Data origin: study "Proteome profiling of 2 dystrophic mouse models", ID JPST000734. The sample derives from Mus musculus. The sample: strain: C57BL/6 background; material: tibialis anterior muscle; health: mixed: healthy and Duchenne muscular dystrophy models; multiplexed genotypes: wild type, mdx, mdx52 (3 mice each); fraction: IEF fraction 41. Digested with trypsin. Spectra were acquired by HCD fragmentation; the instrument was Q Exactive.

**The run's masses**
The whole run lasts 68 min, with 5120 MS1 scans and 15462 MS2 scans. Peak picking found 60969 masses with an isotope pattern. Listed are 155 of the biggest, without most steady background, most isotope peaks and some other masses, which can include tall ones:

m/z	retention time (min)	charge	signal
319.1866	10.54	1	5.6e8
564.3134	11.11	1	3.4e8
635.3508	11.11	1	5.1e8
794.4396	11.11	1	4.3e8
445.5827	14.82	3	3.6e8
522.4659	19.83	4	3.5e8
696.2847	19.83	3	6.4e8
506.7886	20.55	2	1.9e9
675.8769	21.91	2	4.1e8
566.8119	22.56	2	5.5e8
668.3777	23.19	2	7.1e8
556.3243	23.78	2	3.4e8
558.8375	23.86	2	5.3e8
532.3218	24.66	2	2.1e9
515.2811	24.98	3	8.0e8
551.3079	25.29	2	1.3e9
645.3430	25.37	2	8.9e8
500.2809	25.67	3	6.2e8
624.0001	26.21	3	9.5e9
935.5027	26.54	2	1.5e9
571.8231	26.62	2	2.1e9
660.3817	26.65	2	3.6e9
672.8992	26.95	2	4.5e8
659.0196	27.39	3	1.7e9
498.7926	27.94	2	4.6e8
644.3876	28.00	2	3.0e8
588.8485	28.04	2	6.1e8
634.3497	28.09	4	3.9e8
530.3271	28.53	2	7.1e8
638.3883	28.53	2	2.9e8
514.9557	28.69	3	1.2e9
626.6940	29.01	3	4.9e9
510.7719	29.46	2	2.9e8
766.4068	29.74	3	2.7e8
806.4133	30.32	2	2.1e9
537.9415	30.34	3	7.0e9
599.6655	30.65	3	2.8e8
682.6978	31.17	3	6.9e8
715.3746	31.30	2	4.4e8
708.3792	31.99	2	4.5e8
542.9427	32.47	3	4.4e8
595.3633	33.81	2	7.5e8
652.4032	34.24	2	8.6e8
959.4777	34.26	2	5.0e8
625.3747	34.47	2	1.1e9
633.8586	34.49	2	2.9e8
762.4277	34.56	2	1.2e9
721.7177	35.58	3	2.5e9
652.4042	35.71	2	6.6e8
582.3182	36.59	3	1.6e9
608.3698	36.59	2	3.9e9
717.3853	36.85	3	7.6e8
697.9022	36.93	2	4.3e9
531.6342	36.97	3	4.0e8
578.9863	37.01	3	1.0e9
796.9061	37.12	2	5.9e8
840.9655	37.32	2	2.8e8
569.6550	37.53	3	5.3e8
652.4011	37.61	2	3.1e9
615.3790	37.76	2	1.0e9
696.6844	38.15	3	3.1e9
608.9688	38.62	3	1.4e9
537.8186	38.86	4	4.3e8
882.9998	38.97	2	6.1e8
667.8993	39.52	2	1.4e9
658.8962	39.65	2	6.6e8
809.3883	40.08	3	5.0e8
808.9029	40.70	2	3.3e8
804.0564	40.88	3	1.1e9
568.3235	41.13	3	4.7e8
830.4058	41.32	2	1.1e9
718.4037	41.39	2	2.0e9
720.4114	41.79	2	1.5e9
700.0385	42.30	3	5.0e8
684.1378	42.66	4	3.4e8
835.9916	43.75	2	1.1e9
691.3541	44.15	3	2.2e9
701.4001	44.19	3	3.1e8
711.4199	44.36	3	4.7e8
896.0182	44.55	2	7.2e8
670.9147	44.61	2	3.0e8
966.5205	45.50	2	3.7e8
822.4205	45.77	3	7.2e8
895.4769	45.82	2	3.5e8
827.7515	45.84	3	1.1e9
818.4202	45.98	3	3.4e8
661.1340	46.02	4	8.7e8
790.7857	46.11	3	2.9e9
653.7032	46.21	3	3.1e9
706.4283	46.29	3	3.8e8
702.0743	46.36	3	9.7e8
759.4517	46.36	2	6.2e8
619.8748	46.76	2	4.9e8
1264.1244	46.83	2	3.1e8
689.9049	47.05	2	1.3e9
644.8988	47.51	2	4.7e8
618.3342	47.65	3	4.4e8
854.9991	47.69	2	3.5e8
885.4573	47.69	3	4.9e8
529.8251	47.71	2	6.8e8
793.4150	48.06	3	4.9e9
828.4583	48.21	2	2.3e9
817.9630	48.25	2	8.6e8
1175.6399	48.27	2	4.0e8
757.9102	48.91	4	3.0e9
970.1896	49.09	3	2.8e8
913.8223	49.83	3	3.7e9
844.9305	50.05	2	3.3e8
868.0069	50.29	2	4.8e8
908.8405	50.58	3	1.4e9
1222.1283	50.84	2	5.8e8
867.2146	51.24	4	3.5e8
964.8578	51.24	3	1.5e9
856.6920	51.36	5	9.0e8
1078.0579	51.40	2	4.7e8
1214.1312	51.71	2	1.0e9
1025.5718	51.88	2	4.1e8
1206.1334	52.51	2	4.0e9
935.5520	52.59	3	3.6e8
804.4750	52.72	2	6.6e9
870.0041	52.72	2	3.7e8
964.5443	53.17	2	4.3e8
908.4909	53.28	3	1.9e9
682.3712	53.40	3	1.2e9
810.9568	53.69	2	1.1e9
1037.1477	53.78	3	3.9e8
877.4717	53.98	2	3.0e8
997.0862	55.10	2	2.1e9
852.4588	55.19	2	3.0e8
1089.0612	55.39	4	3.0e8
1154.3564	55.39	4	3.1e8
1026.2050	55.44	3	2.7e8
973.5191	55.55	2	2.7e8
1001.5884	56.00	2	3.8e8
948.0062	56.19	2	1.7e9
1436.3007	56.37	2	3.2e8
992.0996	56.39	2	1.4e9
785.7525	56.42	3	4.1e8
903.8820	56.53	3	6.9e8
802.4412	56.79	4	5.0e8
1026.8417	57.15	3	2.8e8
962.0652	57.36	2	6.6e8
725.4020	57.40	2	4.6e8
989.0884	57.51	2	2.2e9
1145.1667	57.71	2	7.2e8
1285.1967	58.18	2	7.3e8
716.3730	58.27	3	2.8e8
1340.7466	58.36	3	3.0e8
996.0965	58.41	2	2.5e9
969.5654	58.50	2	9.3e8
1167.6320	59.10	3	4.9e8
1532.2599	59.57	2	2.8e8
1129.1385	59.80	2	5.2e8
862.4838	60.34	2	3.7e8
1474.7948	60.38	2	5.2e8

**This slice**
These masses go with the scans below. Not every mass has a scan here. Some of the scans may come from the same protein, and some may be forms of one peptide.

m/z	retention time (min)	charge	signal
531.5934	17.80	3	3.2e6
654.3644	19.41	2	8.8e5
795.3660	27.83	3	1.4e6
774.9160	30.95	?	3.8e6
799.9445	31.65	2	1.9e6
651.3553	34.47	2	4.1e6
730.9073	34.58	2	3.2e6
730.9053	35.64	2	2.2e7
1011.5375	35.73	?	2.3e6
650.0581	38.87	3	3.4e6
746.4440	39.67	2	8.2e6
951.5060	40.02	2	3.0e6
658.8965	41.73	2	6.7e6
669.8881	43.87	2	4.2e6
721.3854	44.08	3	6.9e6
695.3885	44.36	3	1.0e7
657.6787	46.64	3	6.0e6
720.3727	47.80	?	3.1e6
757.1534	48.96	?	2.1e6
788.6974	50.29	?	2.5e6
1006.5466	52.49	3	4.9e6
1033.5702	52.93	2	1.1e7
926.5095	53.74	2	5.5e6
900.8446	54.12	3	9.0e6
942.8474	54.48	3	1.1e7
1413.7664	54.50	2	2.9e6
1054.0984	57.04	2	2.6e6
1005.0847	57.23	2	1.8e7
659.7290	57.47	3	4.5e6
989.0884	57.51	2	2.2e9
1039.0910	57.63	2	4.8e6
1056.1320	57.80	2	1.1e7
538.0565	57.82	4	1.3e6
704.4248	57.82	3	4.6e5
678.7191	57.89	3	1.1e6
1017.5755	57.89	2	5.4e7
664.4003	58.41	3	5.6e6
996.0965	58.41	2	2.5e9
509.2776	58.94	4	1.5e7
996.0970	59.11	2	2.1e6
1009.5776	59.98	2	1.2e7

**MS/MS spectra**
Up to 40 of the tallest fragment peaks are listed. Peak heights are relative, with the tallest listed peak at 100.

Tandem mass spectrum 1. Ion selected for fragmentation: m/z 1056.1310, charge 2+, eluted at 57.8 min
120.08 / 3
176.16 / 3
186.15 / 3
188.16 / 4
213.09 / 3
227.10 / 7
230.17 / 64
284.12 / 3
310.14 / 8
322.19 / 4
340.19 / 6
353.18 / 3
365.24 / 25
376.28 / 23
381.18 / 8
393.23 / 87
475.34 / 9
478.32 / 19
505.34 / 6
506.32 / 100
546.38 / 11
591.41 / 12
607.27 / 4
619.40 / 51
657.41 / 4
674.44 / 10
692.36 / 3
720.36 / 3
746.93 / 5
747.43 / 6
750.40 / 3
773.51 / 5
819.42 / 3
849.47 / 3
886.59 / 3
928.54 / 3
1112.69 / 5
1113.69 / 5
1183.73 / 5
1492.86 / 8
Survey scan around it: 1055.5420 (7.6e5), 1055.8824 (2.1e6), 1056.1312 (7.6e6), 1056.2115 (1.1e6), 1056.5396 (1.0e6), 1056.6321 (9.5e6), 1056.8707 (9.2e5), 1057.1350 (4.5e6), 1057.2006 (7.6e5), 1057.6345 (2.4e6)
Fragment assignments: 376.28 [y1]; 475.34 [y2]; 546.38 [y3]; 674.44 [y4]; 773.51 [y5]; 886.59 [y6]; 1112.69 [y8]; 1183.73 [y9]; 1492.86 [y12]; 746.93 [y12^2+]; 393.23 [b1]; 506.32 [b2]; 619.40 [b3]; 928.54 [b6]; 657.41 [y4-NH3]; 365.24 [a1]; 478.32 [a2]; 591.41 [a3]; 213.09 [internal PD]; 227.10 [internal PE]; 284.12 [internal PDA]; 310.14 [internal PPD]; 340.19 [internal PEL]; 381.18 [internal PPDA]; 607.27 [internal PPDAPE]; 230.17 [intact tag]; 747.43 [y12^2+ iso1]; 1113.69 [y8 iso1]
Top hit: (tmt)-YLLPPDAPELVQAVK(tmt) (prob. 0.99)
Source protein: Nebulin (Neb, A0A571BF58)

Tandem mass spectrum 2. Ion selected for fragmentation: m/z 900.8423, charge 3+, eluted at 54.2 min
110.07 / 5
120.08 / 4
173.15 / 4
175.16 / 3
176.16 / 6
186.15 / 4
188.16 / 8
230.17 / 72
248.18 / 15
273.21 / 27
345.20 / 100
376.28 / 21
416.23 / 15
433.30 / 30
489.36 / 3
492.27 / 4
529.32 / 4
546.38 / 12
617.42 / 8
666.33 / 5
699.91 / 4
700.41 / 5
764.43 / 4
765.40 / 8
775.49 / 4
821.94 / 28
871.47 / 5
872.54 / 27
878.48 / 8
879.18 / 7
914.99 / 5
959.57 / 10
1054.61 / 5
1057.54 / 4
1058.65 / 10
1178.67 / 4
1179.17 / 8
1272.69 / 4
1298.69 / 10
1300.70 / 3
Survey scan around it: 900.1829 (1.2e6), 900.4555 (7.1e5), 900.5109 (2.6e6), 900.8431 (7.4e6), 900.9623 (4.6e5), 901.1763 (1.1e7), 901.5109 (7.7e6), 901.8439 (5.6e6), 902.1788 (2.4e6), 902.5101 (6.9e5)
Fragment assignments: 376.28 [y1]; 433.30 [y2]; 546.38 [y3]; 617.42 [y4]; 775.49 [y6]; 872.54 [y7]; 959.57 [y8]; 1058.65 [y9]; 1178.67 [y18^2+]; 345.20 [b1]; 492.27 [b2]; 666.33 [b4]; 765.40 [b5]; 878.48 [b6]; 699.91 [b8^2+]; 764.43 [b9^2+]; 821.94 [b10^2+]; 871.47 [b11^2+]; 914.99 [b12^2+]; 120.08 [imm(F)]; 230.17 [intact tag]; 700.41 [b8^2+ iso1]; 1179.17 [y18^2+ iso1]
Top hit: (tmt)-N(deam)FSSVLYK(tmt)EDVSPGTAIGK(tmt) (prob. 0.99)
Source protein: Nebulin (Neb, A0A571BF58)

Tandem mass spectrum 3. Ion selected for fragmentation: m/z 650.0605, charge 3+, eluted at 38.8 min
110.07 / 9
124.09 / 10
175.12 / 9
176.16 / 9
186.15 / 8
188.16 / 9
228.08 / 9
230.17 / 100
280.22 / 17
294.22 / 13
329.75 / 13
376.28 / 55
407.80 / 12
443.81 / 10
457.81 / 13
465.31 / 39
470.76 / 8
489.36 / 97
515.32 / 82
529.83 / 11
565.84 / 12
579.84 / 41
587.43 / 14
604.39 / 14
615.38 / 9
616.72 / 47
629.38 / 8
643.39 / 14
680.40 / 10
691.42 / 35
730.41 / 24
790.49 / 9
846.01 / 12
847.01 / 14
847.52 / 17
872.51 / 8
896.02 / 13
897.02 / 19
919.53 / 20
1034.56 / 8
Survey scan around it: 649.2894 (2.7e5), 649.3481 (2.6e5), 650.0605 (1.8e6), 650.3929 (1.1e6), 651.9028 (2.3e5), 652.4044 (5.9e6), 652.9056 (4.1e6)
Fragment assignments: 376.28 [y1]; 489.36 [y2]; 604.39 [y3]; 691.42 [y4]; 790.49 [y5]; 919.53 [y6]; 1034.56 [y7]; 587.43 [b1]; 294.22 [b1^2+]; 457.81 [b3^2+]; 515.32 [b4^2+]; 579.84 [b5^2+]; 629.38 [b6^2+]; 730.41 [b8^2+]; 230.17 [intact tag]
Top hit: (tmt)-K(tmt)VK(succ)DEVSDLK(tmt) (prob. 0.90)
Source protein: Nebulin (Neb, A0A571BF58)

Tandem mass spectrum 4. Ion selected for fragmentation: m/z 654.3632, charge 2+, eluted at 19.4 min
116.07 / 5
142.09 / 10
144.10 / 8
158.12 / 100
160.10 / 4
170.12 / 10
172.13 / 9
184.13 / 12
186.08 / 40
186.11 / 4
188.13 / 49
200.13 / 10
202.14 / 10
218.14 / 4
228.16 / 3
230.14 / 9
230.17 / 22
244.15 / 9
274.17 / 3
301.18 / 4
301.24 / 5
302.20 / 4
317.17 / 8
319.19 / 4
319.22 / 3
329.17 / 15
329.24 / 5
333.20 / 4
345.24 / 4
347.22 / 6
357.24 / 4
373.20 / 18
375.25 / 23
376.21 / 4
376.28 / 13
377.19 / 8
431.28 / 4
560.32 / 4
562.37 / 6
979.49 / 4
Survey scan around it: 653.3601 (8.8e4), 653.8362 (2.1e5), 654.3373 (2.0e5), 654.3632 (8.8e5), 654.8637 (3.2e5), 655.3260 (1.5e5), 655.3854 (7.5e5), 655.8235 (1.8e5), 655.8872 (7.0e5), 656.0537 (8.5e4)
Fragment assignments: none
Top hit: unknown

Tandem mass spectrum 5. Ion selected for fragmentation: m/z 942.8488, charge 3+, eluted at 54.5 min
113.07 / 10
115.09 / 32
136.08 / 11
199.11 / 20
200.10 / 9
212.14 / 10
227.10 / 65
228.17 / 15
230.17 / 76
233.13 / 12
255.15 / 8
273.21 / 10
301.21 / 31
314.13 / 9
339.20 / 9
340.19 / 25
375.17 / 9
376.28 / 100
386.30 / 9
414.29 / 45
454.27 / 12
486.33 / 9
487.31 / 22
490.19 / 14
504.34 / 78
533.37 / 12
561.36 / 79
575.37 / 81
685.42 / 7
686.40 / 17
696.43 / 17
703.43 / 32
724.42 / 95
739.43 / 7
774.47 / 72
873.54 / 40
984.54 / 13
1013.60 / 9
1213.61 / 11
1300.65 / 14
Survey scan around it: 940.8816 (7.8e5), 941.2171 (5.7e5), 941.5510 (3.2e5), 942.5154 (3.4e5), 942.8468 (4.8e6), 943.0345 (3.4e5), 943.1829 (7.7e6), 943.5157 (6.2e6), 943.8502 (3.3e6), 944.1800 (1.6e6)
Fragment assignments: 376.28 [y1]; 504.34 [y2]; 575.37 [y3]; 703.43 [y4]; 774.47 [y5]; 873.54 [y6]; 301.21 [b1]; 414.29 [b2]; 561.36 [b3]; 724.42 [b4]; 984.54 [b6]; 1213.61 [b8]; 1300.65 [b9]; 486.33 [y2-H2O]; 487.31 [y2-NH3]; 685.42 [y4-H2O]; 686.40 [y4-NH3]; 273.21 [a1]; 386.30 [a2]; 533.37 [a3]; 696.43 [a4]; 199.11 [internal PE-CO]; 200.10 [internal AQ]; 227.10 [internal PE]; 314.13 [internal SPE]; 340.19 [internal PEL]; 375.17 [internal PYN]; 490.19 [internal PYND]; 136.08 [imm(Y)]; 230.17 [intact tag]
Top hit: (tmt)-ALFYPYNDSPELRRVAQAQK(tmt) as its M+2 isotope (prob. 0.85)
Source protein: Nebulin (Neb, A0A571BF58)

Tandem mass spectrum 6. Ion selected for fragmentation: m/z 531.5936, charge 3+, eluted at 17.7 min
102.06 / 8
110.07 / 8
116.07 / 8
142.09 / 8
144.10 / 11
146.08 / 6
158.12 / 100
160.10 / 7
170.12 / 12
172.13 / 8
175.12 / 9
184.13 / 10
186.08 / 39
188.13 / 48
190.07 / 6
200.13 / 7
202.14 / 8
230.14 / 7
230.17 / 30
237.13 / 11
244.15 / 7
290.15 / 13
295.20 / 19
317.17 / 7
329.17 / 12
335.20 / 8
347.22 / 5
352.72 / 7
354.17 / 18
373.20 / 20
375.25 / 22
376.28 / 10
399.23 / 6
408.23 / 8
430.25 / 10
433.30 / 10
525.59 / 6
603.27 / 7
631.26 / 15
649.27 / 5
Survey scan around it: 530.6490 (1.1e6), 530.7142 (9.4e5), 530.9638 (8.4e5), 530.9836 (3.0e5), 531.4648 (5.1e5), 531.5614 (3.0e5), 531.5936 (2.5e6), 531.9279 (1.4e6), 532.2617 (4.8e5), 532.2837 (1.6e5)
Fragment assignments: 376.28 [y1]; 433.30 [y2]; 295.20 [y3^2+]; 352.72 [y4^2+]; 631.26 [b3]; 408.23 [y5-H2O^2+]; 603.27 [a3]; 525.59 [prec-H2O^3+]; 102.06 [imm(E)]; 230.17 [intact tag]
Top hit: (tmt)-AEYEEDRGK(tmt) with a calcium ion in place of two protons (+37.947 Da); the site is not settled (prob. 0.40)
Source protein: Nebulin (Neb, A0A571BF58), if the peptide is right

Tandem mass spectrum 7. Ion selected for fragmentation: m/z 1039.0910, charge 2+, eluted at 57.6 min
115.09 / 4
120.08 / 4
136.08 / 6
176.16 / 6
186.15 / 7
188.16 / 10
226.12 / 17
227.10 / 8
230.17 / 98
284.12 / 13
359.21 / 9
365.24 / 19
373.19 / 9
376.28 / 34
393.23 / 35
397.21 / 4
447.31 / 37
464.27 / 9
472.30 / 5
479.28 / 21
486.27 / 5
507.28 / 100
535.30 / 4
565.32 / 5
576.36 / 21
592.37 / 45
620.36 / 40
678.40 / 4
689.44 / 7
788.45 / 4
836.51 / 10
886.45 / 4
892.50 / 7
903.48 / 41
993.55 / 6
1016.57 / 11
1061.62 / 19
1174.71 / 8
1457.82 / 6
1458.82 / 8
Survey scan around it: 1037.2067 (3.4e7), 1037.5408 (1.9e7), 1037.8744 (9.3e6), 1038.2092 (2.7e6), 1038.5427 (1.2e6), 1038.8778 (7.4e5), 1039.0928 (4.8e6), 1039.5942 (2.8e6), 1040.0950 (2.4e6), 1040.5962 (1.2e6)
Fragment assignments: 376.28 [y1]; 447.31 [y2]; 576.36 [y3]; 689.44 [y4]; 836.51 [y5]; 1061.62 [y7]; 1174.71 [y8]; 1457.82 [y11]; 393.23 [b1]; 507.28 [b2]; 620.36 [b3]; 788.45 [b5]; 903.48 [b6]; 1016.57 [b7]; 886.45 [b6-NH3]; 365.24 [a1]; 479.28 [a2]; 592.37 [a3]; 226.12 [internal PQ]; 284.12 [internal PAD]; 373.19 [internal PQF]; 397.21 [internal LPAD]; 486.27 [internal LPQF]; 120.08 [imm(F)]; 136.08 [imm(Y)]; 230.17 [intact tag]; 1458.82 [y11 iso1]
Top hit: (tmt)-YNLPADLPQFIQ(deam)AK(tmt) (prob. 0.99)
Source protein: Nebulin (Neb, A0A571BF58)

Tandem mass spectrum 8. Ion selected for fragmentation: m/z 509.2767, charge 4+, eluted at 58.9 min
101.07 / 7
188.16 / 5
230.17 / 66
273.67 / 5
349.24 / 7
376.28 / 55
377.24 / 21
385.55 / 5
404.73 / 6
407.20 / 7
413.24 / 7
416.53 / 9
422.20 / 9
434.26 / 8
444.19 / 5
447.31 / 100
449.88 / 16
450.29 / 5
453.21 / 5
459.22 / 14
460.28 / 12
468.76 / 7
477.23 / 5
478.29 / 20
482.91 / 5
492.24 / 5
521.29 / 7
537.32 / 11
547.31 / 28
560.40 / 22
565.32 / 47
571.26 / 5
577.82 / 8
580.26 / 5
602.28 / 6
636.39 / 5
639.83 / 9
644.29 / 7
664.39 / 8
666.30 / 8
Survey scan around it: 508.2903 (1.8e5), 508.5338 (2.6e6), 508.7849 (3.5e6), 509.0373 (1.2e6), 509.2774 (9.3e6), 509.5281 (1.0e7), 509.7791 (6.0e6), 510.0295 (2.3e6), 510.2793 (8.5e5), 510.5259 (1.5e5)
Fragment assignments: 376.28 [y1]; 447.31 [y2]; 560.40 [y3]; 577.82 [y8^2+]; 377.24 [b1]; 478.29 [b2]; 565.32 [b3]; 664.39 [b4]; 468.76 [y6-H2O^2+]; 460.28 [b2-H2O]; 547.31 [b3-H2O]; 349.24 [a1]; 450.29 [a2]; 537.32 [a3]; 636.39 [a4]; 101.07 [imm(Q)]; 230.17 [intact tag]
Top hit: (tmt)-FTSVTDSLEQVLAK(tmt) + a calcium ion in place of two protons (+37.947 Da) (site open) (prob. 0.90)
Source protein: Nebulin (Neb, A0A571BF58)

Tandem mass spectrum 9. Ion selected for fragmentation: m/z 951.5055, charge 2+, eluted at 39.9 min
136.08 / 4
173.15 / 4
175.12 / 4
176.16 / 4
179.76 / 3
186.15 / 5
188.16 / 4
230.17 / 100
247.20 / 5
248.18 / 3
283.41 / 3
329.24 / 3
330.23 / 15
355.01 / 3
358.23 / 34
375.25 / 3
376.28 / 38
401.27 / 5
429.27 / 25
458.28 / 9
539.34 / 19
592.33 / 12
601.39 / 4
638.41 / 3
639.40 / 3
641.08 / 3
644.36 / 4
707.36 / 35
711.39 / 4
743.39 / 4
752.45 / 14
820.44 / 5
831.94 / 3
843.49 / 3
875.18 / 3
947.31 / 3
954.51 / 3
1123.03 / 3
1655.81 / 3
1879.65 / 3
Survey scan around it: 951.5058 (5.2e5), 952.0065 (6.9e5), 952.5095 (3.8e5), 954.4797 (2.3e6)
Fragment assignments: 376.28 [y1]; 539.34 [y2]; 638.41 [y3]; 752.45 [y4]; 954.51 [y6]; 358.23 [b1]; 429.27 [b2]; 592.33 [b3]; 707.36 [b4]; 820.44 [b5]; 330.23 [a1]; 401.27 [a2]; 136.08 [imm(Y)]; 230.17 [intact tag]
Top hit: (tmt)-QAYDLQSDNVYK(tmt) (prob. 0.99)
Source protein: Nebulin (Neb, A0A571BF58)

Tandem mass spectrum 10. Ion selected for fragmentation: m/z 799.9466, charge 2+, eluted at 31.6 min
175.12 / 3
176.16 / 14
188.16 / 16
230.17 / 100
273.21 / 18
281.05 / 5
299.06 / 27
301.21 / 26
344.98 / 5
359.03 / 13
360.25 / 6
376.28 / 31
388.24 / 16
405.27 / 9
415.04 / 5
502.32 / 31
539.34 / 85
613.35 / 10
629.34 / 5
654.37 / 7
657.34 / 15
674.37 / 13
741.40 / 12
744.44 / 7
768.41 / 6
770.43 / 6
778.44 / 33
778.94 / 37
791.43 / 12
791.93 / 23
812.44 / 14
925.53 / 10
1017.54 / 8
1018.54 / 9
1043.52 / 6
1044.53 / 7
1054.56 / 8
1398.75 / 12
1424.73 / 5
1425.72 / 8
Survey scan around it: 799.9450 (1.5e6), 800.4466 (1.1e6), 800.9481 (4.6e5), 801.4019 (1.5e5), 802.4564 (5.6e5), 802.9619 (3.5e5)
Fragment assignments: 376.28 [y1]; 539.34 [y2]; 654.37 [y3]; 741.40 [y4]; 812.44 [y5]; 925.53 [y6]; 791.43 [prec-NH3^2+]; 230.17 [intact tag]
Top hit: (tmt)-SSRNIASDYK(tmt) (prob. 0.45) or (tmt)-ASREIASDYK(tmt) as its M+1 isotope (prob. 0.40)
Source protein: Nebulin (Neb, A0A571BF58), if the peptide is right

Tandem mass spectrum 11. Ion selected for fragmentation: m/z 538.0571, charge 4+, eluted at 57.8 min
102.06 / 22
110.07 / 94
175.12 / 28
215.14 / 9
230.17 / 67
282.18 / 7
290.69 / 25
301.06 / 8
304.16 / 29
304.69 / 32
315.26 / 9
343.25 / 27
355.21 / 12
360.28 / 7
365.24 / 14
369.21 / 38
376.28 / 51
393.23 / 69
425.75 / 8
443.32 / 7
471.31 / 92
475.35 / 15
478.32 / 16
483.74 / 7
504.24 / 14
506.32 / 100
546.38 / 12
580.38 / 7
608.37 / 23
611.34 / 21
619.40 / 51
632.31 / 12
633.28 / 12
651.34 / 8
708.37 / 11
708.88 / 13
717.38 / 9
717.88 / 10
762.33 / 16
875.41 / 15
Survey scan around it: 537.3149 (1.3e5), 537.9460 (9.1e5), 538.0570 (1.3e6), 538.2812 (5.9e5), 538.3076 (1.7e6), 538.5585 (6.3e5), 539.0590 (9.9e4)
Against scan 1, this peptide measures about 37.95 Da heavier. Recurring here: that scan's b1, b2, b3, y1, y2 and y3.
Fragment assignments: 376.28 [y1]; 475.35 [y2]; 546.38 [y3]; 611.34 [y9^2+]; 717.38 [y11^2+]; 393.23 [b1]; 506.32 [b2]; 619.40 [b3]; 708.37 [y11-H2O^2+]; 365.24 [a1]; 478.32 [a2]; 230.17 [intact tag]; 708.88 [y11-H2O^2+ iso1]; 717.88 [y11^2+ iso1]
Top hit: (tmt)-YLLPPDAPELVQAVK(tmt) with a calcium ion in place of two protons (+37.947 Da); the site is not settled (prob. 0.90)
Source protein: Nebulin (Neb, A0A571BF58)

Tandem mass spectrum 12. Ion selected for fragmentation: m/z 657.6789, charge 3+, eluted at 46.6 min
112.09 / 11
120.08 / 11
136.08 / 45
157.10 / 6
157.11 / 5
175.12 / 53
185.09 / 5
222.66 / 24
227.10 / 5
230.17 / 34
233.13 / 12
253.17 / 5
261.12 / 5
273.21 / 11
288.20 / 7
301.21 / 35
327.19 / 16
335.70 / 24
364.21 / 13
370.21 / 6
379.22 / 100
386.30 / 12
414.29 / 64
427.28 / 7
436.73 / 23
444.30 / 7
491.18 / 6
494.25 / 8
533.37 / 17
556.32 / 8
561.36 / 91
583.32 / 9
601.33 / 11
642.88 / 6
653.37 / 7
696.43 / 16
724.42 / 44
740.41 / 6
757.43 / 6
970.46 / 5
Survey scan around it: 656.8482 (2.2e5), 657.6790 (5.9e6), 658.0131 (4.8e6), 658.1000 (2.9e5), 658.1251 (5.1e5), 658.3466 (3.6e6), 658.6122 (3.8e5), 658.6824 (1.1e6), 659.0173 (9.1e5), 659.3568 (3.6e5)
Fragment assignments: 175.12 [y1]; 444.30 [y3]; 222.66 [y3^2+]; 335.70 [y5^2+]; 757.43 [y6]; 379.22 [y6^2+]; 436.73 [y7^2+]; 494.25 [y8^2+]; 301.21 [b1]; 414.29 [b2]; 561.36 [b3]; 724.42 [b4]; 157.11 [y1-H2O]; 427.28 [y3-NH3]; 556.32 [y4-NH3]; 653.37 [y5-NH3]; 327.19 [y5-NH3^2+]; 740.41 [y6-NH3]; 370.21 [y6-H2O^2+]; 970.46 [y8-NH3]; 273.21 [a1]; 386.30 [a2]; 533.37 [a3]; 696.43 [a4]; 157.10 [internal SP-CO]; 185.09 [internal SP]; 227.10 [internal PE]; 233.13 [internal YP-CO]; 261.12 [internal YP]; 491.18 [internal PYN(deam)D]; 112.09 [imm(R-NH3)]; 120.08 [imm(F)]; 136.08 [imm(Y)]; 230.17 [intact tag]
Top hit: (tmt)-ALFYPYN(deam)DSPELRR (prob. 0.99)
Source protein: Nebulin (Neb, A0A571BF58)

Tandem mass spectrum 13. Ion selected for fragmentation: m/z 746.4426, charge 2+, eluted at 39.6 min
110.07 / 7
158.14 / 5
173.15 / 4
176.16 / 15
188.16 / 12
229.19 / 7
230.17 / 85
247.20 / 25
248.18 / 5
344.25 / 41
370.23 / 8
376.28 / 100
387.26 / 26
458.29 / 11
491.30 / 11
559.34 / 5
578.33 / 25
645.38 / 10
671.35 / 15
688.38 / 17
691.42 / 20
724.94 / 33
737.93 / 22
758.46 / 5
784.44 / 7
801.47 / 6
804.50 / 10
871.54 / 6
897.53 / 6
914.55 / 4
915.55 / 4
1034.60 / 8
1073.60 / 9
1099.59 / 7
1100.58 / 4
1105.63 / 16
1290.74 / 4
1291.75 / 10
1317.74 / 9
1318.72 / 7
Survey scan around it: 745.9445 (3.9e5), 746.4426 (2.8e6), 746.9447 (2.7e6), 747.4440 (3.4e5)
Fragment assignments: 376.28 [y1]; 491.30 [y2]; 578.33 [y3]; 691.42 [y4]; 804.50 [y5]; 1034.60 [y7]; 1105.63 [y8]; 387.26 [b1]; 458.29 [b2]; 559.34 [b3]; 688.38 [b4]; 801.47 [b5]; 914.55 [b6]; 671.35 [b4-NH3]; 784.44 [b5-NH3]; 897.53 [b6-NH3]; 1099.59 [b8-NH3]; 737.93 [prec-NH3^2+]; 230.17 [intact tag]; 915.55 [b6 iso1]
Top hit: (tmt)-R(cit)ATEILSDK(tmt) (prob. 0.90)
Source protein: Nebulin (Neb, A0A571BF58)

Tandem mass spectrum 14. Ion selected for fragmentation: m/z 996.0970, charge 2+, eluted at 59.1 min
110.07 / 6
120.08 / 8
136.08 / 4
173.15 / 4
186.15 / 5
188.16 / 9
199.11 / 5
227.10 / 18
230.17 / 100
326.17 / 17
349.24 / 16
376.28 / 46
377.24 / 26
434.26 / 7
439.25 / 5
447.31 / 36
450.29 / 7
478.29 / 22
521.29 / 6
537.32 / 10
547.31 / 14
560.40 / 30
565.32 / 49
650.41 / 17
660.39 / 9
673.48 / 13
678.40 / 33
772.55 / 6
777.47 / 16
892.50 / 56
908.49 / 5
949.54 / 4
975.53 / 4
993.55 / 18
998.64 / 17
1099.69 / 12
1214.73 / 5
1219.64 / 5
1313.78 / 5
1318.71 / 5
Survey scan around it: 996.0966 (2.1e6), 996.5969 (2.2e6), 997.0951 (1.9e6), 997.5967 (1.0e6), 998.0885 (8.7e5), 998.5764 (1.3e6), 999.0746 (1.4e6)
Fragment assignments: 376.28 [y1]; 447.31 [y2]; 560.40 [y3]; 673.48 [y4]; 772.55 [y5]; 998.64 [y7]; 1099.69 [y8]; 1214.73 [y9]; 1313.78 [y10]; 377.24 [b1]; 478.29 [b2]; 565.32 [b3]; 678.40 [b4]; 777.47 [b5]; 892.50 [b6]; 993.55 [b7]; 1219.64 [b9]; 1318.71 [b10]; 547.31 [b3-H2O]; 660.39 [b4-H2O]; 975.53 [b7-H2O]; 349.24 [a1]; 450.29 [a2]; 537.32 [a3]; 650.41 [a4]; 199.11 [internal TP]; 227.10 [internal PE]; 326.17 [internal PEV]; 439.25 [internal PEVI]; 120.08 [imm(F)]; 230.17 [intact tag]
Top hit: (tmt)-FTSIVDTPEVILAK(tmt) (prob. 0.99)
Source protein: Nebulin (Neb, A0A571BF58)

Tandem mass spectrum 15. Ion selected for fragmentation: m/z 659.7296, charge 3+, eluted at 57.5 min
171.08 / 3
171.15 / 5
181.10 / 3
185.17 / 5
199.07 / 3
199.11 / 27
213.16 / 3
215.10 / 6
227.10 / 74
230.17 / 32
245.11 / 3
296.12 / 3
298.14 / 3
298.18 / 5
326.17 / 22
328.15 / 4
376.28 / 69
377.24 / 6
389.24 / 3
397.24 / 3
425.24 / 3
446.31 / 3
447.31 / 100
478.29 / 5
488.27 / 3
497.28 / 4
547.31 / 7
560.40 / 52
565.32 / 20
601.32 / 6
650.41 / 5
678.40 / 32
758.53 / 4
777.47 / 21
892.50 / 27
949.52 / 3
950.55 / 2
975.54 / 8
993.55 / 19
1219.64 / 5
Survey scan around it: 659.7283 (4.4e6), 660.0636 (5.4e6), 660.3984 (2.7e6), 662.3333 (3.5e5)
Fragment assignments: 376.28 [y1]; 447.31 [y2]; 560.40 [y3]; 758.53 [y5]; 377.24 [b1]; 478.29 [b2]; 565.32 [b3]; 678.40 [b4]; 777.47 [b5]; 892.50 [b6]; 993.55 [b7]; 1219.64 [b9]; 547.31 [b3-H2O]; 975.54 [b7-H2O]; 650.41 [a4]; 181.10 [internal TP-H2O]; 185.17 [internal IV-CO]; 199.11 [internal TP]; 213.16 [internal IV]; 215.10 [internal VD]; 227.10 [internal PE]; 326.17 [internal PEV]; 328.15 [internal TPE]; 425.24 [internal PEVV]; 230.17 [intact tag]
Top hit: (tmt)-FTSIVDTPEVVLAK(tmt) (prob. 0.99)
Source protein: Nebulin (Neb, A0A571BF58)

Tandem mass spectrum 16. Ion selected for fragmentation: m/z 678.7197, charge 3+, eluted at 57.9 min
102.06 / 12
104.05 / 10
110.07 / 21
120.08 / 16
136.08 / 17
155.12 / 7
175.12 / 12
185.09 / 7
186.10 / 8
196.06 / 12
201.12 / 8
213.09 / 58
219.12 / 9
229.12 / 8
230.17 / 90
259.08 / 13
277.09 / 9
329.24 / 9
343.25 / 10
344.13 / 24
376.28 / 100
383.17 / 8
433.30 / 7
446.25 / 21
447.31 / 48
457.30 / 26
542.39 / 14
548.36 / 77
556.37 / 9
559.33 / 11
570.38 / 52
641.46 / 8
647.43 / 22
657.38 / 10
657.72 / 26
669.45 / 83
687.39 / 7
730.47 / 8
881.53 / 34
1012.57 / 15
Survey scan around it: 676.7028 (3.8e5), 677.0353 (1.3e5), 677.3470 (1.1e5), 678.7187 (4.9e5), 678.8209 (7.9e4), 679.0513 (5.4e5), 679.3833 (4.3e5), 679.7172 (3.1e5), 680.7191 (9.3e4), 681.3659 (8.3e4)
Fragment assignments: 376.28 [y1]; 447.31 [y2]; 548.36 [y3]; 647.43 [y4]; 343.25 [b1]; 457.30 [b2]; 570.38 [b3]; 669.45 [b4]; 881.53 [b6]; 1012.57 [b7]; 730.47 [y5-CH4SO]; 542.39 [a3]; 641.46 [a4]; 657.38 [prec-CH4SO^3+]; 185.09 [internal PD-CO]; 201.12 [internal VT]; 213.09 [internal PD]; 229.12 [internal VE]; 259.08 [internal EM(ox)-H2O]; 277.09 [internal EM(ox)]; 344.13 [internal PDM]; 102.06 [imm(E)]; 104.05 [imm(M)]; 230.17 [intact tag]
Top hit: (tmt)-INIVPDMVEM(ox)VTAK(tmt) (prob. 0.98)
Source protein: Nebulin (Neb, A0A571BF58)

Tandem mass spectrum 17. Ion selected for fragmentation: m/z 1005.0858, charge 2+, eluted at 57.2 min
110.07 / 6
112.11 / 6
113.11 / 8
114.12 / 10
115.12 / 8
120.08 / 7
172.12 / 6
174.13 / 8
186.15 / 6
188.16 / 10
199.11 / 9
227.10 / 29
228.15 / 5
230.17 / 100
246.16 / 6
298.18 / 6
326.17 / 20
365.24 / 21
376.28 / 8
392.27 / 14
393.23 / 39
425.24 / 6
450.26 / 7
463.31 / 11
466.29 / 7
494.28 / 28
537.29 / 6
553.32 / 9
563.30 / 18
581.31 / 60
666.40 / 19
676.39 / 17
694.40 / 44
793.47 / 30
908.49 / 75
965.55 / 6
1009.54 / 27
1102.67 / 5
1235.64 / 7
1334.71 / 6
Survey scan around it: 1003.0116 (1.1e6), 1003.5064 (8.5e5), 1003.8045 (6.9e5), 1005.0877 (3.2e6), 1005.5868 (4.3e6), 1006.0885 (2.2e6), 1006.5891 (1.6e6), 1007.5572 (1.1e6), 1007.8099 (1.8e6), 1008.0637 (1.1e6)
Fragment assignments: none
Top hit: no reliable match

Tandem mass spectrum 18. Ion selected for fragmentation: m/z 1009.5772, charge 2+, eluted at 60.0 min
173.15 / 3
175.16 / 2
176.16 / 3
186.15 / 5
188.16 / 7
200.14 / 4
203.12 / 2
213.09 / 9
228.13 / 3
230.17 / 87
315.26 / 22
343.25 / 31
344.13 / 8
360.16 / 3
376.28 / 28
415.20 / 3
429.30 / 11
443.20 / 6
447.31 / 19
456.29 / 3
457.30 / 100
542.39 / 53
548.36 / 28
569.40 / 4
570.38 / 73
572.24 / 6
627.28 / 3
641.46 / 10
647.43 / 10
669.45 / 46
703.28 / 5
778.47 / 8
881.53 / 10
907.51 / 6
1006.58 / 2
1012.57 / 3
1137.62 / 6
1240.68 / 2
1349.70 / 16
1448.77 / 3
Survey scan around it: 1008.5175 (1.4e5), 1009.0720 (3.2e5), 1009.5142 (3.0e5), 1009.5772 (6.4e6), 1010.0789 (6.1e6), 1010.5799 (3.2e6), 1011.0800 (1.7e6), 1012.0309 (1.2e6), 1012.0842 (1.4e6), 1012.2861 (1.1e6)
Against scan 16, the neutral mass is about 16.00 Da lighter. The peaks in common include scan 16's b3, b4, b6, b7, y1, y2, y3 and y4.
Fragment assignments: 376.28 [y1]; 447.31 [y2]; 548.36 [y3]; 647.43 [y4]; 778.47 [y5]; 907.51 [y6]; 1006.58 [y7]; 1137.62 [y8]; 1349.70 [y10]; 1448.77 [y11]; 343.25 [b1]; 457.30 [b2]; 570.38 [b3]; 669.45 [b4]; 881.53 [b6]; 1012.57 [b7]; 1240.68 [b9]; 315.26 [a1]; 429.30 [a2]; 542.39 [a3]; 641.46 [a4]; 200.14 [internal NI-CO]; 213.09 [internal PD]; 228.13 [internal NI]; 344.13 [internal PDM]; 360.16 [internal MVE]; 443.20 [internal VPDM]; 572.24 [internal PDMVE]; 703.28 [internal PDMVEM]; 230.17 [intact tag]
Top hit: (tmt)-INIVPDMVEMVTAK(tmt) (prob. 0.99)
Source protein: Nebulin (Neb, A0A571BF58)

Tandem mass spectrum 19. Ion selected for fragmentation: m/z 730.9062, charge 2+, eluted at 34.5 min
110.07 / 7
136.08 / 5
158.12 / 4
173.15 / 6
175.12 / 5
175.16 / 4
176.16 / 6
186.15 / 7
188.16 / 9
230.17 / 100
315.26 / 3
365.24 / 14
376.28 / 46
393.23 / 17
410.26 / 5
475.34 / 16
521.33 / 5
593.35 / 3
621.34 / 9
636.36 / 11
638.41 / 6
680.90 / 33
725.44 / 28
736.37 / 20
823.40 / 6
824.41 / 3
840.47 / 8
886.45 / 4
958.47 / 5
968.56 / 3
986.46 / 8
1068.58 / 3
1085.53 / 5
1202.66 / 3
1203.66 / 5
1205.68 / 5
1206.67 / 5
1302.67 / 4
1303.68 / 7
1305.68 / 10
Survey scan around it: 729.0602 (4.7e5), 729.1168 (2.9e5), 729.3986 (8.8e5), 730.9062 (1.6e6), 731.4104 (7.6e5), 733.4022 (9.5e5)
Fragment assignments: 376.28 [y1]; 475.34 [y2]; 638.41 [y3]; 725.44 [y4]; 840.47 [y5]; 1068.58 [y6]; 393.23 [b1]; 621.34 [b2]; 736.37 [b3]; 823.40 [b4]; 986.46 [b5]; 1085.53 [b6]; 365.24 [a1]; 593.35 [a2]; 958.47 [a5]; 136.08 [imm(Y)]; 230.17 [intact tag]
Top hit: (tmt)-YK(succ)DSYVK(tmt) (prob. 0.90)
Source protein: Nebulin (Neb, A0A571BF58)

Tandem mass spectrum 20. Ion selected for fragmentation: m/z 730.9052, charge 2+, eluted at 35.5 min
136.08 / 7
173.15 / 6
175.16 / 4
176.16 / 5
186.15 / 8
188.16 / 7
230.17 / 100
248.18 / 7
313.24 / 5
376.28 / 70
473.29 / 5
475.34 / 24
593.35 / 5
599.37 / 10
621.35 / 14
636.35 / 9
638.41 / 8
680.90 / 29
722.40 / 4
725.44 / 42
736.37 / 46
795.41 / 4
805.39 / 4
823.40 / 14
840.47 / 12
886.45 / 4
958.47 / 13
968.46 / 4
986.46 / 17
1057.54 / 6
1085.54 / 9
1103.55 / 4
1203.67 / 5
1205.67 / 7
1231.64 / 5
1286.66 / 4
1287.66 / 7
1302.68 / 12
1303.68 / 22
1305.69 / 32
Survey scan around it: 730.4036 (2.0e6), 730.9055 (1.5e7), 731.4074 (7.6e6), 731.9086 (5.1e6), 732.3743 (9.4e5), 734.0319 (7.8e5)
Same precursor as scan 19. Recurring here: scan 19's b4, b5, b6, y1, y2, y3, y4 and y5.
Fragment assignments: 376.28 [y1]; 475.34 [y2]; 638.41 [y3]; 725.44 [y4]; 840.47 [y5]; 621.35 [b2]; 736.37 [b3]; 823.40 [b4]; 986.46 [b5]; 1085.54 [b6]; 805.39 [b4-H2O]; 968.46 [b5-H2O]; 593.35 [a2]; 795.41 [a4]; 958.47 [a5]; 1057.54 [a6]; 136.08 [imm(Y)]; 230.17 [intact tag]
Top hit: (tmt)-YK(succ)DSYVK(tmt) (prob. 0.90)
Source protein: Nebulin (Neb, A0A571BF58)

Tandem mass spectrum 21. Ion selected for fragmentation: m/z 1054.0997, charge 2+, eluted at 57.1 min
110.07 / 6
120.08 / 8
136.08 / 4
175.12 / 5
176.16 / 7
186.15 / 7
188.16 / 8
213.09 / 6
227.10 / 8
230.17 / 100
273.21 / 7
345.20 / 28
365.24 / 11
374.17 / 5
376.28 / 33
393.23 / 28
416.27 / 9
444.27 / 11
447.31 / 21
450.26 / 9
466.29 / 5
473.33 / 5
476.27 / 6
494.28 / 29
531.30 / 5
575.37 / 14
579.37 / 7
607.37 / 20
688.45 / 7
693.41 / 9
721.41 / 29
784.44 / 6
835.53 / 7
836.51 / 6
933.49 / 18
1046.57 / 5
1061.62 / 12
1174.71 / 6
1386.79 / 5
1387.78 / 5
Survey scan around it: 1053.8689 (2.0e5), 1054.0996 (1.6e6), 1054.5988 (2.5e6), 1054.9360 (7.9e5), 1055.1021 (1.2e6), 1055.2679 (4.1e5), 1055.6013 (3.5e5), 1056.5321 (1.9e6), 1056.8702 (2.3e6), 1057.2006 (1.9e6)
Fragment assignments: 376.28 [y1]; 447.31 [y2]; 575.37 [y3]; 688.45 [y4]; 835.53 [y5]; 1061.62 [y7]; 1174.71 [y8]; 1386.79 [y10]; 393.23 [b1]; 494.28 [b2]; 607.37 [b3]; 721.41 [b4]; 933.49 [b6]; 1046.57 [b7]; 476.27 [b2-H2O]; 365.24 [a1]; 466.29 [a2]; 579.37 [a3]; 693.41 [a4]; 213.09 [internal PD]; 227.10 [internal PQ(deam)]; 374.17 [internal PQ(deam)F]; 120.08 [imm(F)]; 136.08 [imm(Y)]; 230.17 [intact tag]; 1387.78 [y10 iso1]
Top hit: (tmt)-YTLNPDLPQ(deam)FLQAK(tmt) (prob. 0.95)
Source protein: Nebulin (Neb, A0A571BF58)

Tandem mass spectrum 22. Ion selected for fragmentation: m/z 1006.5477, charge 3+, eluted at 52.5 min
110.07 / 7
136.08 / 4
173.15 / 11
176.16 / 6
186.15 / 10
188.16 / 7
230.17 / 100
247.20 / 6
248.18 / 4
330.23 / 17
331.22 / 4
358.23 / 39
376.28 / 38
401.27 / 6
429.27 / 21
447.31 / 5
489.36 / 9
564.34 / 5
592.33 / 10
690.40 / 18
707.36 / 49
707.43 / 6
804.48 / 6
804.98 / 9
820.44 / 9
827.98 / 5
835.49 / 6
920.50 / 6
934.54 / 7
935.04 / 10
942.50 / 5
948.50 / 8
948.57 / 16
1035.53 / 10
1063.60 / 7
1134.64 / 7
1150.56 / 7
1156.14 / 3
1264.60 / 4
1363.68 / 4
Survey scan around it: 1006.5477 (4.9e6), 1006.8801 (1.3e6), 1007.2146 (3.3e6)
Against scan 9, the neutral mass is about 1115.62 Da heavier. Recurring here: scan 9's b1, b2, b3, b4, b5 and y1.
Fragment assignments: 376.28 [y1]; 489.36 [y2]; 707.43 [y3]; 835.49 [y4]; 948.57 [y5]; 1063.60 [y6]; 1134.64 [y7]; 827.98 [y9^2+]; 934.54 [y11^2+]; 1156.14 [y15^2+]; 358.23 [b1]; 429.27 [b2]; 592.33 [b3]; 707.36 [b4]; 820.44 [b5]; 948.50 [b6]; 1035.53 [b7]; 1150.56 [b8]; 1264.60 [b9]; 1363.68 [b10]; 942.50 [b12^2+]; 690.40 [y3-NH3]; 330.23 [a1]; 401.27 [a2]; 564.34 [a3]; 920.50 [a6]; 136.08 [imm(Y)]; 230.17 [intact tag]; 935.04 [y11^2+ iso1]
Top hit: (tmt)-QAYDLQSDNVYK(tmt)ADLQW(diox)LK(tmt) (prob. 0.90)
Source protein: Nebulin (Neb, A0A571BF58)

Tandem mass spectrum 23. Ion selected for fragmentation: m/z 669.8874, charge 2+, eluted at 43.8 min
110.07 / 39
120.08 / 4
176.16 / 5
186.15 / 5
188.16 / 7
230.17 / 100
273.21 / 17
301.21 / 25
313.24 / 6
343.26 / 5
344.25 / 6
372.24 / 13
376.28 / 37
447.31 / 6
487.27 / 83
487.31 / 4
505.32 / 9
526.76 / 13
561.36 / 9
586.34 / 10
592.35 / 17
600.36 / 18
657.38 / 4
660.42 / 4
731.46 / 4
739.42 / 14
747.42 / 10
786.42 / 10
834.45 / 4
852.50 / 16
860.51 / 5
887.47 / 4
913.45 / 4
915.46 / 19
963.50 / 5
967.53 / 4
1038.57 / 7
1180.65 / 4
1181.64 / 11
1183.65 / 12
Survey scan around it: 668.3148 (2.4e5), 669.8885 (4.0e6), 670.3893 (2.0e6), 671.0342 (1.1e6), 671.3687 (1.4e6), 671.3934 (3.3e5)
Fragment assignments: 376.28 [y1]; 505.32 [y2]; 592.35 [y3]; 739.42 [y4]; 852.50 [y5]; 967.53 [y6]; 1038.57 [y7]; 301.21 [b1]; 372.24 [b2]; 487.27 [b3]; 600.36 [b4]; 747.42 [b5]; 834.45 [b6]; 963.50 [b7]; 487.31 [y2-H2O]; 273.21 [a1]; 344.25 [a2]; 120.08 [imm(F)]; 230.17 [intact tag]
Top hit: (tmt)-AADIFSEK(tmt) (prob. 0.99)
Source protein: Nebulin (Neb, A0A571BF58)

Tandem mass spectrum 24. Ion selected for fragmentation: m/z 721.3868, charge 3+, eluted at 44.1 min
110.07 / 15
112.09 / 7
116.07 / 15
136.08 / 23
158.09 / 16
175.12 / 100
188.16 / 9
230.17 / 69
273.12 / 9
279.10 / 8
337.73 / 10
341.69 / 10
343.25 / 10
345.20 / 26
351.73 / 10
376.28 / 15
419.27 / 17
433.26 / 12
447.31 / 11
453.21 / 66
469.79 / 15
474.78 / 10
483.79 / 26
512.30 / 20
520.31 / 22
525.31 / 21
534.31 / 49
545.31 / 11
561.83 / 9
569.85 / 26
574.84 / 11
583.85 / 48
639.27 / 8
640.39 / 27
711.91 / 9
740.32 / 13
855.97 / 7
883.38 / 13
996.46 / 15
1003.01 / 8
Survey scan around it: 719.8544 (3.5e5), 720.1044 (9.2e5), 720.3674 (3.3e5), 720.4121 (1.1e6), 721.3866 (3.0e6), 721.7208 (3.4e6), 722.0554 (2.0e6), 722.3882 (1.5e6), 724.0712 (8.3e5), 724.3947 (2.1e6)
Fragment assignments: 175.12 [y1]; 453.21 [y3]; 639.27 [y5]; 740.32 [y6]; 883.38 [y7]; 996.46 [y8]; 345.20 [b1]; 351.73 [b2^2+]; 433.26 [b3^2+]; 483.79 [b4^2+]; 534.31 [b5^2+]; 583.85 [b6^2+]; 640.39 [b7^2+]; 711.91 [b8^2+]; 158.09 [y1-NH3]; 273.12 [y2-NH3]; 474.78 [b4-H2O^2+]; 525.31 [b5-H2O^2+]; 574.84 [b6-H2O^2+]; 279.10 [internal DY]; 112.09 [imm(R-NH3)]; 136.08 [imm(Y)]; 230.17 [intact tag]
Top hit: (tmt)-DK(tmt)YTTVLE(me)TADYDR (prob. 0.90)
Source protein: Nebulin (Neb, A0A571BF58)

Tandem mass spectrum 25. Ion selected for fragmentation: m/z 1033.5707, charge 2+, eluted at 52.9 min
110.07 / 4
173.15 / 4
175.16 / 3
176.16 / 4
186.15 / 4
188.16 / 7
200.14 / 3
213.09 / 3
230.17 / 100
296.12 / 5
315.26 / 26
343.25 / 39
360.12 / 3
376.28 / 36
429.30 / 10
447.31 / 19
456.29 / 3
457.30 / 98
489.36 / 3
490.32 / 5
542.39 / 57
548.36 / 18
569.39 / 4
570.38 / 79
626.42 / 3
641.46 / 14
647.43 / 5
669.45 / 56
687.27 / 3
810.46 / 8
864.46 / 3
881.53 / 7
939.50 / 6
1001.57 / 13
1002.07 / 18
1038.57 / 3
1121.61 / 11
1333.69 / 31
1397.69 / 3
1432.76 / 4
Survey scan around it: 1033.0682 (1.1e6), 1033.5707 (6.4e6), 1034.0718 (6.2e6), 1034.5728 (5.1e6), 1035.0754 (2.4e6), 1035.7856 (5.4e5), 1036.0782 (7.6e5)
Relative to scan 16, this peptide measures about 31.99 Da heavier. Recurring here: that scan's b2, b3, b4, b6, y1, y2, y3 and y4.
Fragment assignments: 376.28 [y1]; 447.31 [y2]; 548.36 [y3]; 647.43 [y4]; 810.46 [y5]; 939.50 [y6]; 1038.57 [y7]; 1397.69 [y10]; 343.25 [b1]; 457.30 [b2]; 570.38 [b3]; 669.45 [b4]; 881.53 [b6]; 1121.61 [y8-CH4SO]; 1333.69 [y10-CH4SO]; 1432.76 [y11-CH4SO]; 315.26 [a1]; 429.30 [a2]; 542.39 [a3]; 641.46 [a4]; 1001.57 [prec-CH4SO^2+]; 213.09 [internal PD]; 360.12 [internal PDM(ox)]; 230.17 [intact tag]; 1002.07 [prec-CH4SO^2+ iso1]
Top hit: (tmt)-INIVPDM(ox)VEM(diox)VTAK(tmt) (prob. 0.90)
Source protein: Nebulin (Neb, A0A571BF58)

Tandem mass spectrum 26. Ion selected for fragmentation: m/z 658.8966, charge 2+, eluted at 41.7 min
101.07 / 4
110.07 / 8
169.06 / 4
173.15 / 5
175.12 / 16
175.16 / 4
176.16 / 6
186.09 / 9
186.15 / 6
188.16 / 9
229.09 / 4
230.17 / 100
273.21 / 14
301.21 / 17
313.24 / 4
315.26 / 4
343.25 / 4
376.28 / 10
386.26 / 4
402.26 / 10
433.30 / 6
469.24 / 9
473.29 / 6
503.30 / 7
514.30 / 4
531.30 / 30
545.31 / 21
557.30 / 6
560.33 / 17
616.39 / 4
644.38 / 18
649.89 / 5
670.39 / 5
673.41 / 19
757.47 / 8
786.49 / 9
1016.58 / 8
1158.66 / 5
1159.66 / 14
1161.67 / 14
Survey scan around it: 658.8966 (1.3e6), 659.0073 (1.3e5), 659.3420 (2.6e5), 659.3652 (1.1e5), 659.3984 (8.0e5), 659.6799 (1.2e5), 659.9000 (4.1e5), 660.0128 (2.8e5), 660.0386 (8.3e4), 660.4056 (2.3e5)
Fragment assignments: 376.28 [y1]; 473.29 [y2]; 560.33 [y3]; 673.41 [y4]; 786.49 [y5]; 1016.58 [y7]; 301.21 [b1]; 402.26 [b2]; 531.30 [b3]; 644.38 [b4]; 757.47 [b5]; 273.21 [a1]; 503.30 [a3]; 616.39 [a4]; 649.89 [prec-H2O^2+]; 230.17 [intact tag]
Top hit: (tmt)-ATEILSD(-h2o)K(tmt) (prob. 0.90)
Source protein: Nebulin (Neb, A0A571BF58)

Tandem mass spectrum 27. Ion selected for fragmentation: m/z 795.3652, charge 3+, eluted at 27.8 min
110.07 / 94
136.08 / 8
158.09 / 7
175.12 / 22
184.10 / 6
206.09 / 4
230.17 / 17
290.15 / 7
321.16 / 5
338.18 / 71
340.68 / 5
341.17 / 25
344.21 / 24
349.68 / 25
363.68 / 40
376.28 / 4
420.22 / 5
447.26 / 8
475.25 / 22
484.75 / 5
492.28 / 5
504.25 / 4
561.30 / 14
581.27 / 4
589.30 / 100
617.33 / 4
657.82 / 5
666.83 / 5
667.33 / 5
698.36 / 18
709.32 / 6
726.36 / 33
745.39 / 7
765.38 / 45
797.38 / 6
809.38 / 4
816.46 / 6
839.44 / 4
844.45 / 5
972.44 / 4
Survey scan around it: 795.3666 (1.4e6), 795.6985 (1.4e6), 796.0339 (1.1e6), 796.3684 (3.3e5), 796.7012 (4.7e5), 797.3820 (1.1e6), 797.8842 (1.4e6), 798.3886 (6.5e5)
Fragment assignments: 175.12 [y1]; 338.18 [y2]; 581.27 [y4]; 809.38 [y5]; 972.44 [y6]; 344.21 [b1]; 475.25 [b2]; 589.30 [b3]; 726.36 [b4]; 363.68 [b4^2+]; 839.44 [b5]; 420.22 [b5^2+]; 158.09 [y1-NH3]; 321.16 [y2-NH3]; 447.26 [a2]; 561.30 [a3]; 698.36 [a4]; 110.07 [imm(H)]; 136.08 [imm(Y)]; 230.17 [intact tag]
Top hit: (tmt)-NMNHIQSDNEYK(succ)QDYR (prob. 0.90)
Source protein: Nebulin (Neb, A0A571BF58)

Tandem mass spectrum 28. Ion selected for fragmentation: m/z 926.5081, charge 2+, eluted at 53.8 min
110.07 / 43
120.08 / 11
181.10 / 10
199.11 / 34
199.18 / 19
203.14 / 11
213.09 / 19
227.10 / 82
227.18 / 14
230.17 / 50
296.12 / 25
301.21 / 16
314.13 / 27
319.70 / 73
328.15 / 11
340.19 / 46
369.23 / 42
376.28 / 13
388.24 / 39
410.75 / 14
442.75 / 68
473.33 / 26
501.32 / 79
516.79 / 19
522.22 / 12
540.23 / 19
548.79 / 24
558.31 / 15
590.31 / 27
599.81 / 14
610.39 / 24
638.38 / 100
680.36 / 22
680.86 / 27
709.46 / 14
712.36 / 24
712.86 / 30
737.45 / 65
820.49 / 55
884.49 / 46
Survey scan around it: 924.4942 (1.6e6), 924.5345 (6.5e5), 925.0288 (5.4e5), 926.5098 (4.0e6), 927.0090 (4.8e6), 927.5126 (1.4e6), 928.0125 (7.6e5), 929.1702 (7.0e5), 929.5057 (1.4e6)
Fragment assignments: 203.14 [y2]; 301.21 [b1]; 388.24 [b2]; 501.32 [b3]; 638.38 [b4]; 737.45 [b5]; 884.49 [b6]; 548.79 [b8^2+]; 712.36 [b11^2+]; 820.49 [b6-CH4SO]; 590.31 [b9-H2O^2+]; 473.33 [a3]; 610.39 [a4]; 709.46 [a5]; 296.12 [internal PDT-H2O]; 314.13 [internal PDT]; 328.15 [internal TPE]; 340.19 [internal PEI]; 540.23 [internal PDTPE]; 110.07 [imm(H)]; 230.17 [intact tag]; 712.86 [b11^2+ iso1]
Top hit: (tmt)-ASIHVM(ox)PDTPEILLA (prob. 0.99)
Source protein: Nebulin (Neb, A0A571BF58)

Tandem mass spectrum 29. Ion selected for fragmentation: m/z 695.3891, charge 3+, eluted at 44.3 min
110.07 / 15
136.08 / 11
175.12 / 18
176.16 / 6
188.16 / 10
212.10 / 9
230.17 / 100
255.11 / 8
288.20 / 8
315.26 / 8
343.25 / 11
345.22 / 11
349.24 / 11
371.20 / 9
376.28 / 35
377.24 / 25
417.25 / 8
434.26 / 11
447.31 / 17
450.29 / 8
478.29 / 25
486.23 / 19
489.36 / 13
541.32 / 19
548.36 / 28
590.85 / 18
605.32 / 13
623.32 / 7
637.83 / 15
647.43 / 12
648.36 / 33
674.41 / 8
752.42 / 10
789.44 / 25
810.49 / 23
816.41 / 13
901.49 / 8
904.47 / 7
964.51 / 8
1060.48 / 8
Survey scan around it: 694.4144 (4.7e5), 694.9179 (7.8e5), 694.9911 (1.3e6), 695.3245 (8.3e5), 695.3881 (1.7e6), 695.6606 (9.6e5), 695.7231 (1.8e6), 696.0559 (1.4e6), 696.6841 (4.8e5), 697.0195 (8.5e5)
Fragment assignments: 376.28 [y1]; 447.31 [y2]; 548.36 [y3]; 647.43 [y4]; 810.49 [y5]; 590.85 [y8^2+]; 648.36 [y9^2+]; 377.24 [b1]; 478.29 [b2]; 674.41 [b4]; 789.44 [b5]; 904.47 [b6]; 637.83 [b9^2+]; 349.24 [a1]; 450.29 [a2]; 371.20 [internal DRV]; 486.23 [internal VDDR]; 136.08 [imm(Y)]; 230.17 [intact tag]
Top hit: (tmt)-FTPVDDRVDYVTAK(tmt) (prob. 0.99)
Source protein: Nebulin (Neb, A0A571BF58)

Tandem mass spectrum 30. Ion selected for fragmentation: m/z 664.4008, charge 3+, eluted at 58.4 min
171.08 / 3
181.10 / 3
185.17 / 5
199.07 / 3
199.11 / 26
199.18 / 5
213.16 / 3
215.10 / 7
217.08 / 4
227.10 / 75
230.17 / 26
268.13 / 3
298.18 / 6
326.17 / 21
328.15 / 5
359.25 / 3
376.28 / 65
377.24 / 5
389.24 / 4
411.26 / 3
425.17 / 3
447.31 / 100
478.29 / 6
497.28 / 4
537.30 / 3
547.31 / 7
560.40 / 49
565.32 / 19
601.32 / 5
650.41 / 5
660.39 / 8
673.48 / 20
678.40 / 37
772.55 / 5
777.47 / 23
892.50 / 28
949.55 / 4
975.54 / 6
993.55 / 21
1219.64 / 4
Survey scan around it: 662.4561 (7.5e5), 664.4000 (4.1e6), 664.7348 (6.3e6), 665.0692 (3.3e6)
Same neutral mass as scan 14, at another charge. The peaks in common include that scan's b6, b7, b9, y1, y2, y3, y4 and y5.
Fragment assignments: 376.28 [y1]; 447.31 [y2]; 560.40 [y3]; 673.48 [y4]; 772.55 [y5]; 377.24 [b1]; 478.29 [b2]; 565.32 [b3]; 678.40 [b4]; 777.47 [b5]; 892.50 [b6]; 993.55 [b7]; 1219.64 [b9]; 359.25 [y1-NH3]; 547.31 [b3-H2O]; 660.39 [b4-H2O]; 975.54 [b7-H2O]; 650.41 [a4]; 181.10 [internal TP-H2O]; 185.17 [internal IV-CO]; 199.07 [internal DT-H2O]; 199.11 [internal TP]; 213.16 [internal IV]; 215.10 [internal VD]; 217.08 [internal DT]; 227.10 [internal PE]; 326.17 [internal PEV]; 328.15 [internal TPE]; 230.17 [intact tag]
Top hit: (tmt)-FTSIVDTPEVILAK(tmt) (prob. 0.99)
Source protein: Nebulin (Neb, A0A571BF58)

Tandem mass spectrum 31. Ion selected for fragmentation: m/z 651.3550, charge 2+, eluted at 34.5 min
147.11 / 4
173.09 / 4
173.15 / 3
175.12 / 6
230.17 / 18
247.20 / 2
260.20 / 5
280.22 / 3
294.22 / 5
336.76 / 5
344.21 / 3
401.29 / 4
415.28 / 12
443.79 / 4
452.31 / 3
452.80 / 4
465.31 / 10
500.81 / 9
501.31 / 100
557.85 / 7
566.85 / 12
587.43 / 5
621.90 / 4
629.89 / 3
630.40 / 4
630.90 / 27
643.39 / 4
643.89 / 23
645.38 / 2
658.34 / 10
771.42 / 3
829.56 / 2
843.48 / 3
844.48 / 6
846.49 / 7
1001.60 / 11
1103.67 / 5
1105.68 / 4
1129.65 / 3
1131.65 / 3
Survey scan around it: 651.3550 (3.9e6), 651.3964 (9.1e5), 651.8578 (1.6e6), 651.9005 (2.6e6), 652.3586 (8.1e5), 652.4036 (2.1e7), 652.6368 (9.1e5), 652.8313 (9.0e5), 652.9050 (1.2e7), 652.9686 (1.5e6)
Fragment assignments: 175.12 [y1]; 344.21 [b1]; 658.34 [b4]; 771.42 [b5]; 230.17 [intact tag]
Top hit: (tmt)-NAQN(deam)LLNER (prob. 0.45) or (tmt)-NAQ(deam)NLLNER (prob. 0.15)
Source protein: Nebulin (Neb, A0A571BF58), if the peptide is right

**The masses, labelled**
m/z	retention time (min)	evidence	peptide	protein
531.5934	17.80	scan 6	(tmt)-AEYEEDRGK(tmt) with a calcium ion in place of two protons (+37.947 Da) (unlocalised) (only a guess)	Neb, if the peptide is right
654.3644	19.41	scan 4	unassigned	-
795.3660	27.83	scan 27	(tmt)-NMNHIQSDNEYK(succ)QDYR	Neb
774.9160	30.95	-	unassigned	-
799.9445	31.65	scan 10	(tmt)-SSRNIASDYK(tmt) (only a guess)	Neb, if the peptide is right
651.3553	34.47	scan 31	(tmt)-NAQN(deam)LLNER (only a guess)	Neb, if the peptide is right
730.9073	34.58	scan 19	(tmt)-YK(succ)DSYVK(tmt)	Neb
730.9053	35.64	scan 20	(tmt)-YK(succ)DSYVK(tmt)	Neb
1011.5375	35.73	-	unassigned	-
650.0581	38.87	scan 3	(tmt)-K(tmt)VK(succ)DEVSDLK(tmt)	Neb
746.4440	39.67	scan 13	(tmt)-R(cit)ATEILSDK(tmt)	Neb
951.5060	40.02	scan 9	(tmt)-QAYDLQSDNVYK(tmt)	Neb
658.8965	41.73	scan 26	(tmt)-ATEILSD(-h2o)K(tmt)	Neb
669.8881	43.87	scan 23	(tmt)-AADIFSEK(tmt)	Neb
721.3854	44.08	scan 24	(tmt)-DK(tmt)YTTVLE(me)TADYDR	Neb
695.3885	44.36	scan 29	(tmt)-FTPVDDRVDYVTAK(tmt)	Neb
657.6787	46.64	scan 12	(tmt)-ALFYPYN(deam)DSPELRR	Neb
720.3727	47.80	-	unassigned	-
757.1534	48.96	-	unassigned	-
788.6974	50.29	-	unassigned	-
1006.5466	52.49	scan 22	(tmt)-QAYDLQSDNVYK(tmt)ADLQW(diox)LK(tmt)	Neb
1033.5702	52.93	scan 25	(tmt)-INIVPDM(ox)VEM(diox)VTAK(tmt)	Neb
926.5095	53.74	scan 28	(tmt)-ASIHVM(ox)PDTPEILLA	Neb
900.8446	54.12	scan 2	(tmt)-N(deam)FSSVLYK(tmt)EDVSPGTAIGK(tmt)	Neb
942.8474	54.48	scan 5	(tmt)-ALFYPYNDSPELRRVAQAQK(tmt) as its M+2 isotope	Neb
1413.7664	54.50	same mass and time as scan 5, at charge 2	(tmt)-ALFYPYNDSPELRRVAQAQK(tmt) as its M+2 isotope	Neb
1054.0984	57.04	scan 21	(tmt)-YTLNPDLPQ(deam)FLQAK(tmt)	Neb
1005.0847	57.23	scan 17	unassigned	-
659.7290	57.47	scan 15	(tmt)-FTSIVDTPEVVLAK(tmt)	Neb
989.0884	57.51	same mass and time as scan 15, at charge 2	(tmt)-FTSIVDTPEVVLAK(tmt)	Neb
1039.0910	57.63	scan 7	(tmt)-YNLPADLPQFIQ(deam)AK(tmt)	Neb
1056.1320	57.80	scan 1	(tmt)-YLLPPDAPELVQAVK(tmt)	Neb
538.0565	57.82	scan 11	(tmt)-YLLPPDAPELVQAVK(tmt) with a calcium ion in place of two protons (+37.947 Da) (unlocalised)	Neb
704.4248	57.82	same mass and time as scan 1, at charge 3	(tmt)-YLLPPDAPELVQAVK(tmt)	Neb
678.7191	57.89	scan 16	(tmt)-INIVPDMVEM(ox)VTAK(tmt)	Neb
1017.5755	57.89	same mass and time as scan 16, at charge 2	(tmt)-INIVPDMVEM(ox)VTAK(tmt)	Neb
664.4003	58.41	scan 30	(tmt)-FTSIVDTPEVILAK(tmt)	Neb
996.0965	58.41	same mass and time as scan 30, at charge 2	(tmt)-FTSIVDTPEVILAK(tmt)	Neb
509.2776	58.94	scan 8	(tmt)-FTSVTDSLEQVLAK(tmt) and a calcium ion in place of two protons (+37.947 Da), position not fixed by the fragments	Neb
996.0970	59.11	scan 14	(tmt)-FTSIVDTPEVILAK(tmt)	Neb
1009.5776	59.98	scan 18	(tmt)-INIVPDMVEMVTAK(tmt)	Neb

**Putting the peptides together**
- Scans 1, 2, 3, 5, 7, 8, 9, 11, 12, 13, 14, 15, 16, 18, 19, 20, 21, 22, 23, 24, 25, 26, 27, 28, 29 and 30: 21 peptides of Nebulin (Neb, A0A571BF58). These scans cover residues 178-192, 211-230, 664-670, 1023-1036, 1267-1280, 2153-2168, 2640-2658, 2918-2926, 2937-2950, 3942-3956, 4152-4165, 4395-4408, 4862-4869, 4880-4893, 5402-5415, 5513-5526, 6261-6270 and 6907-6925 of its 7523 residues. Scans 6, 10 and 31 may belong here too.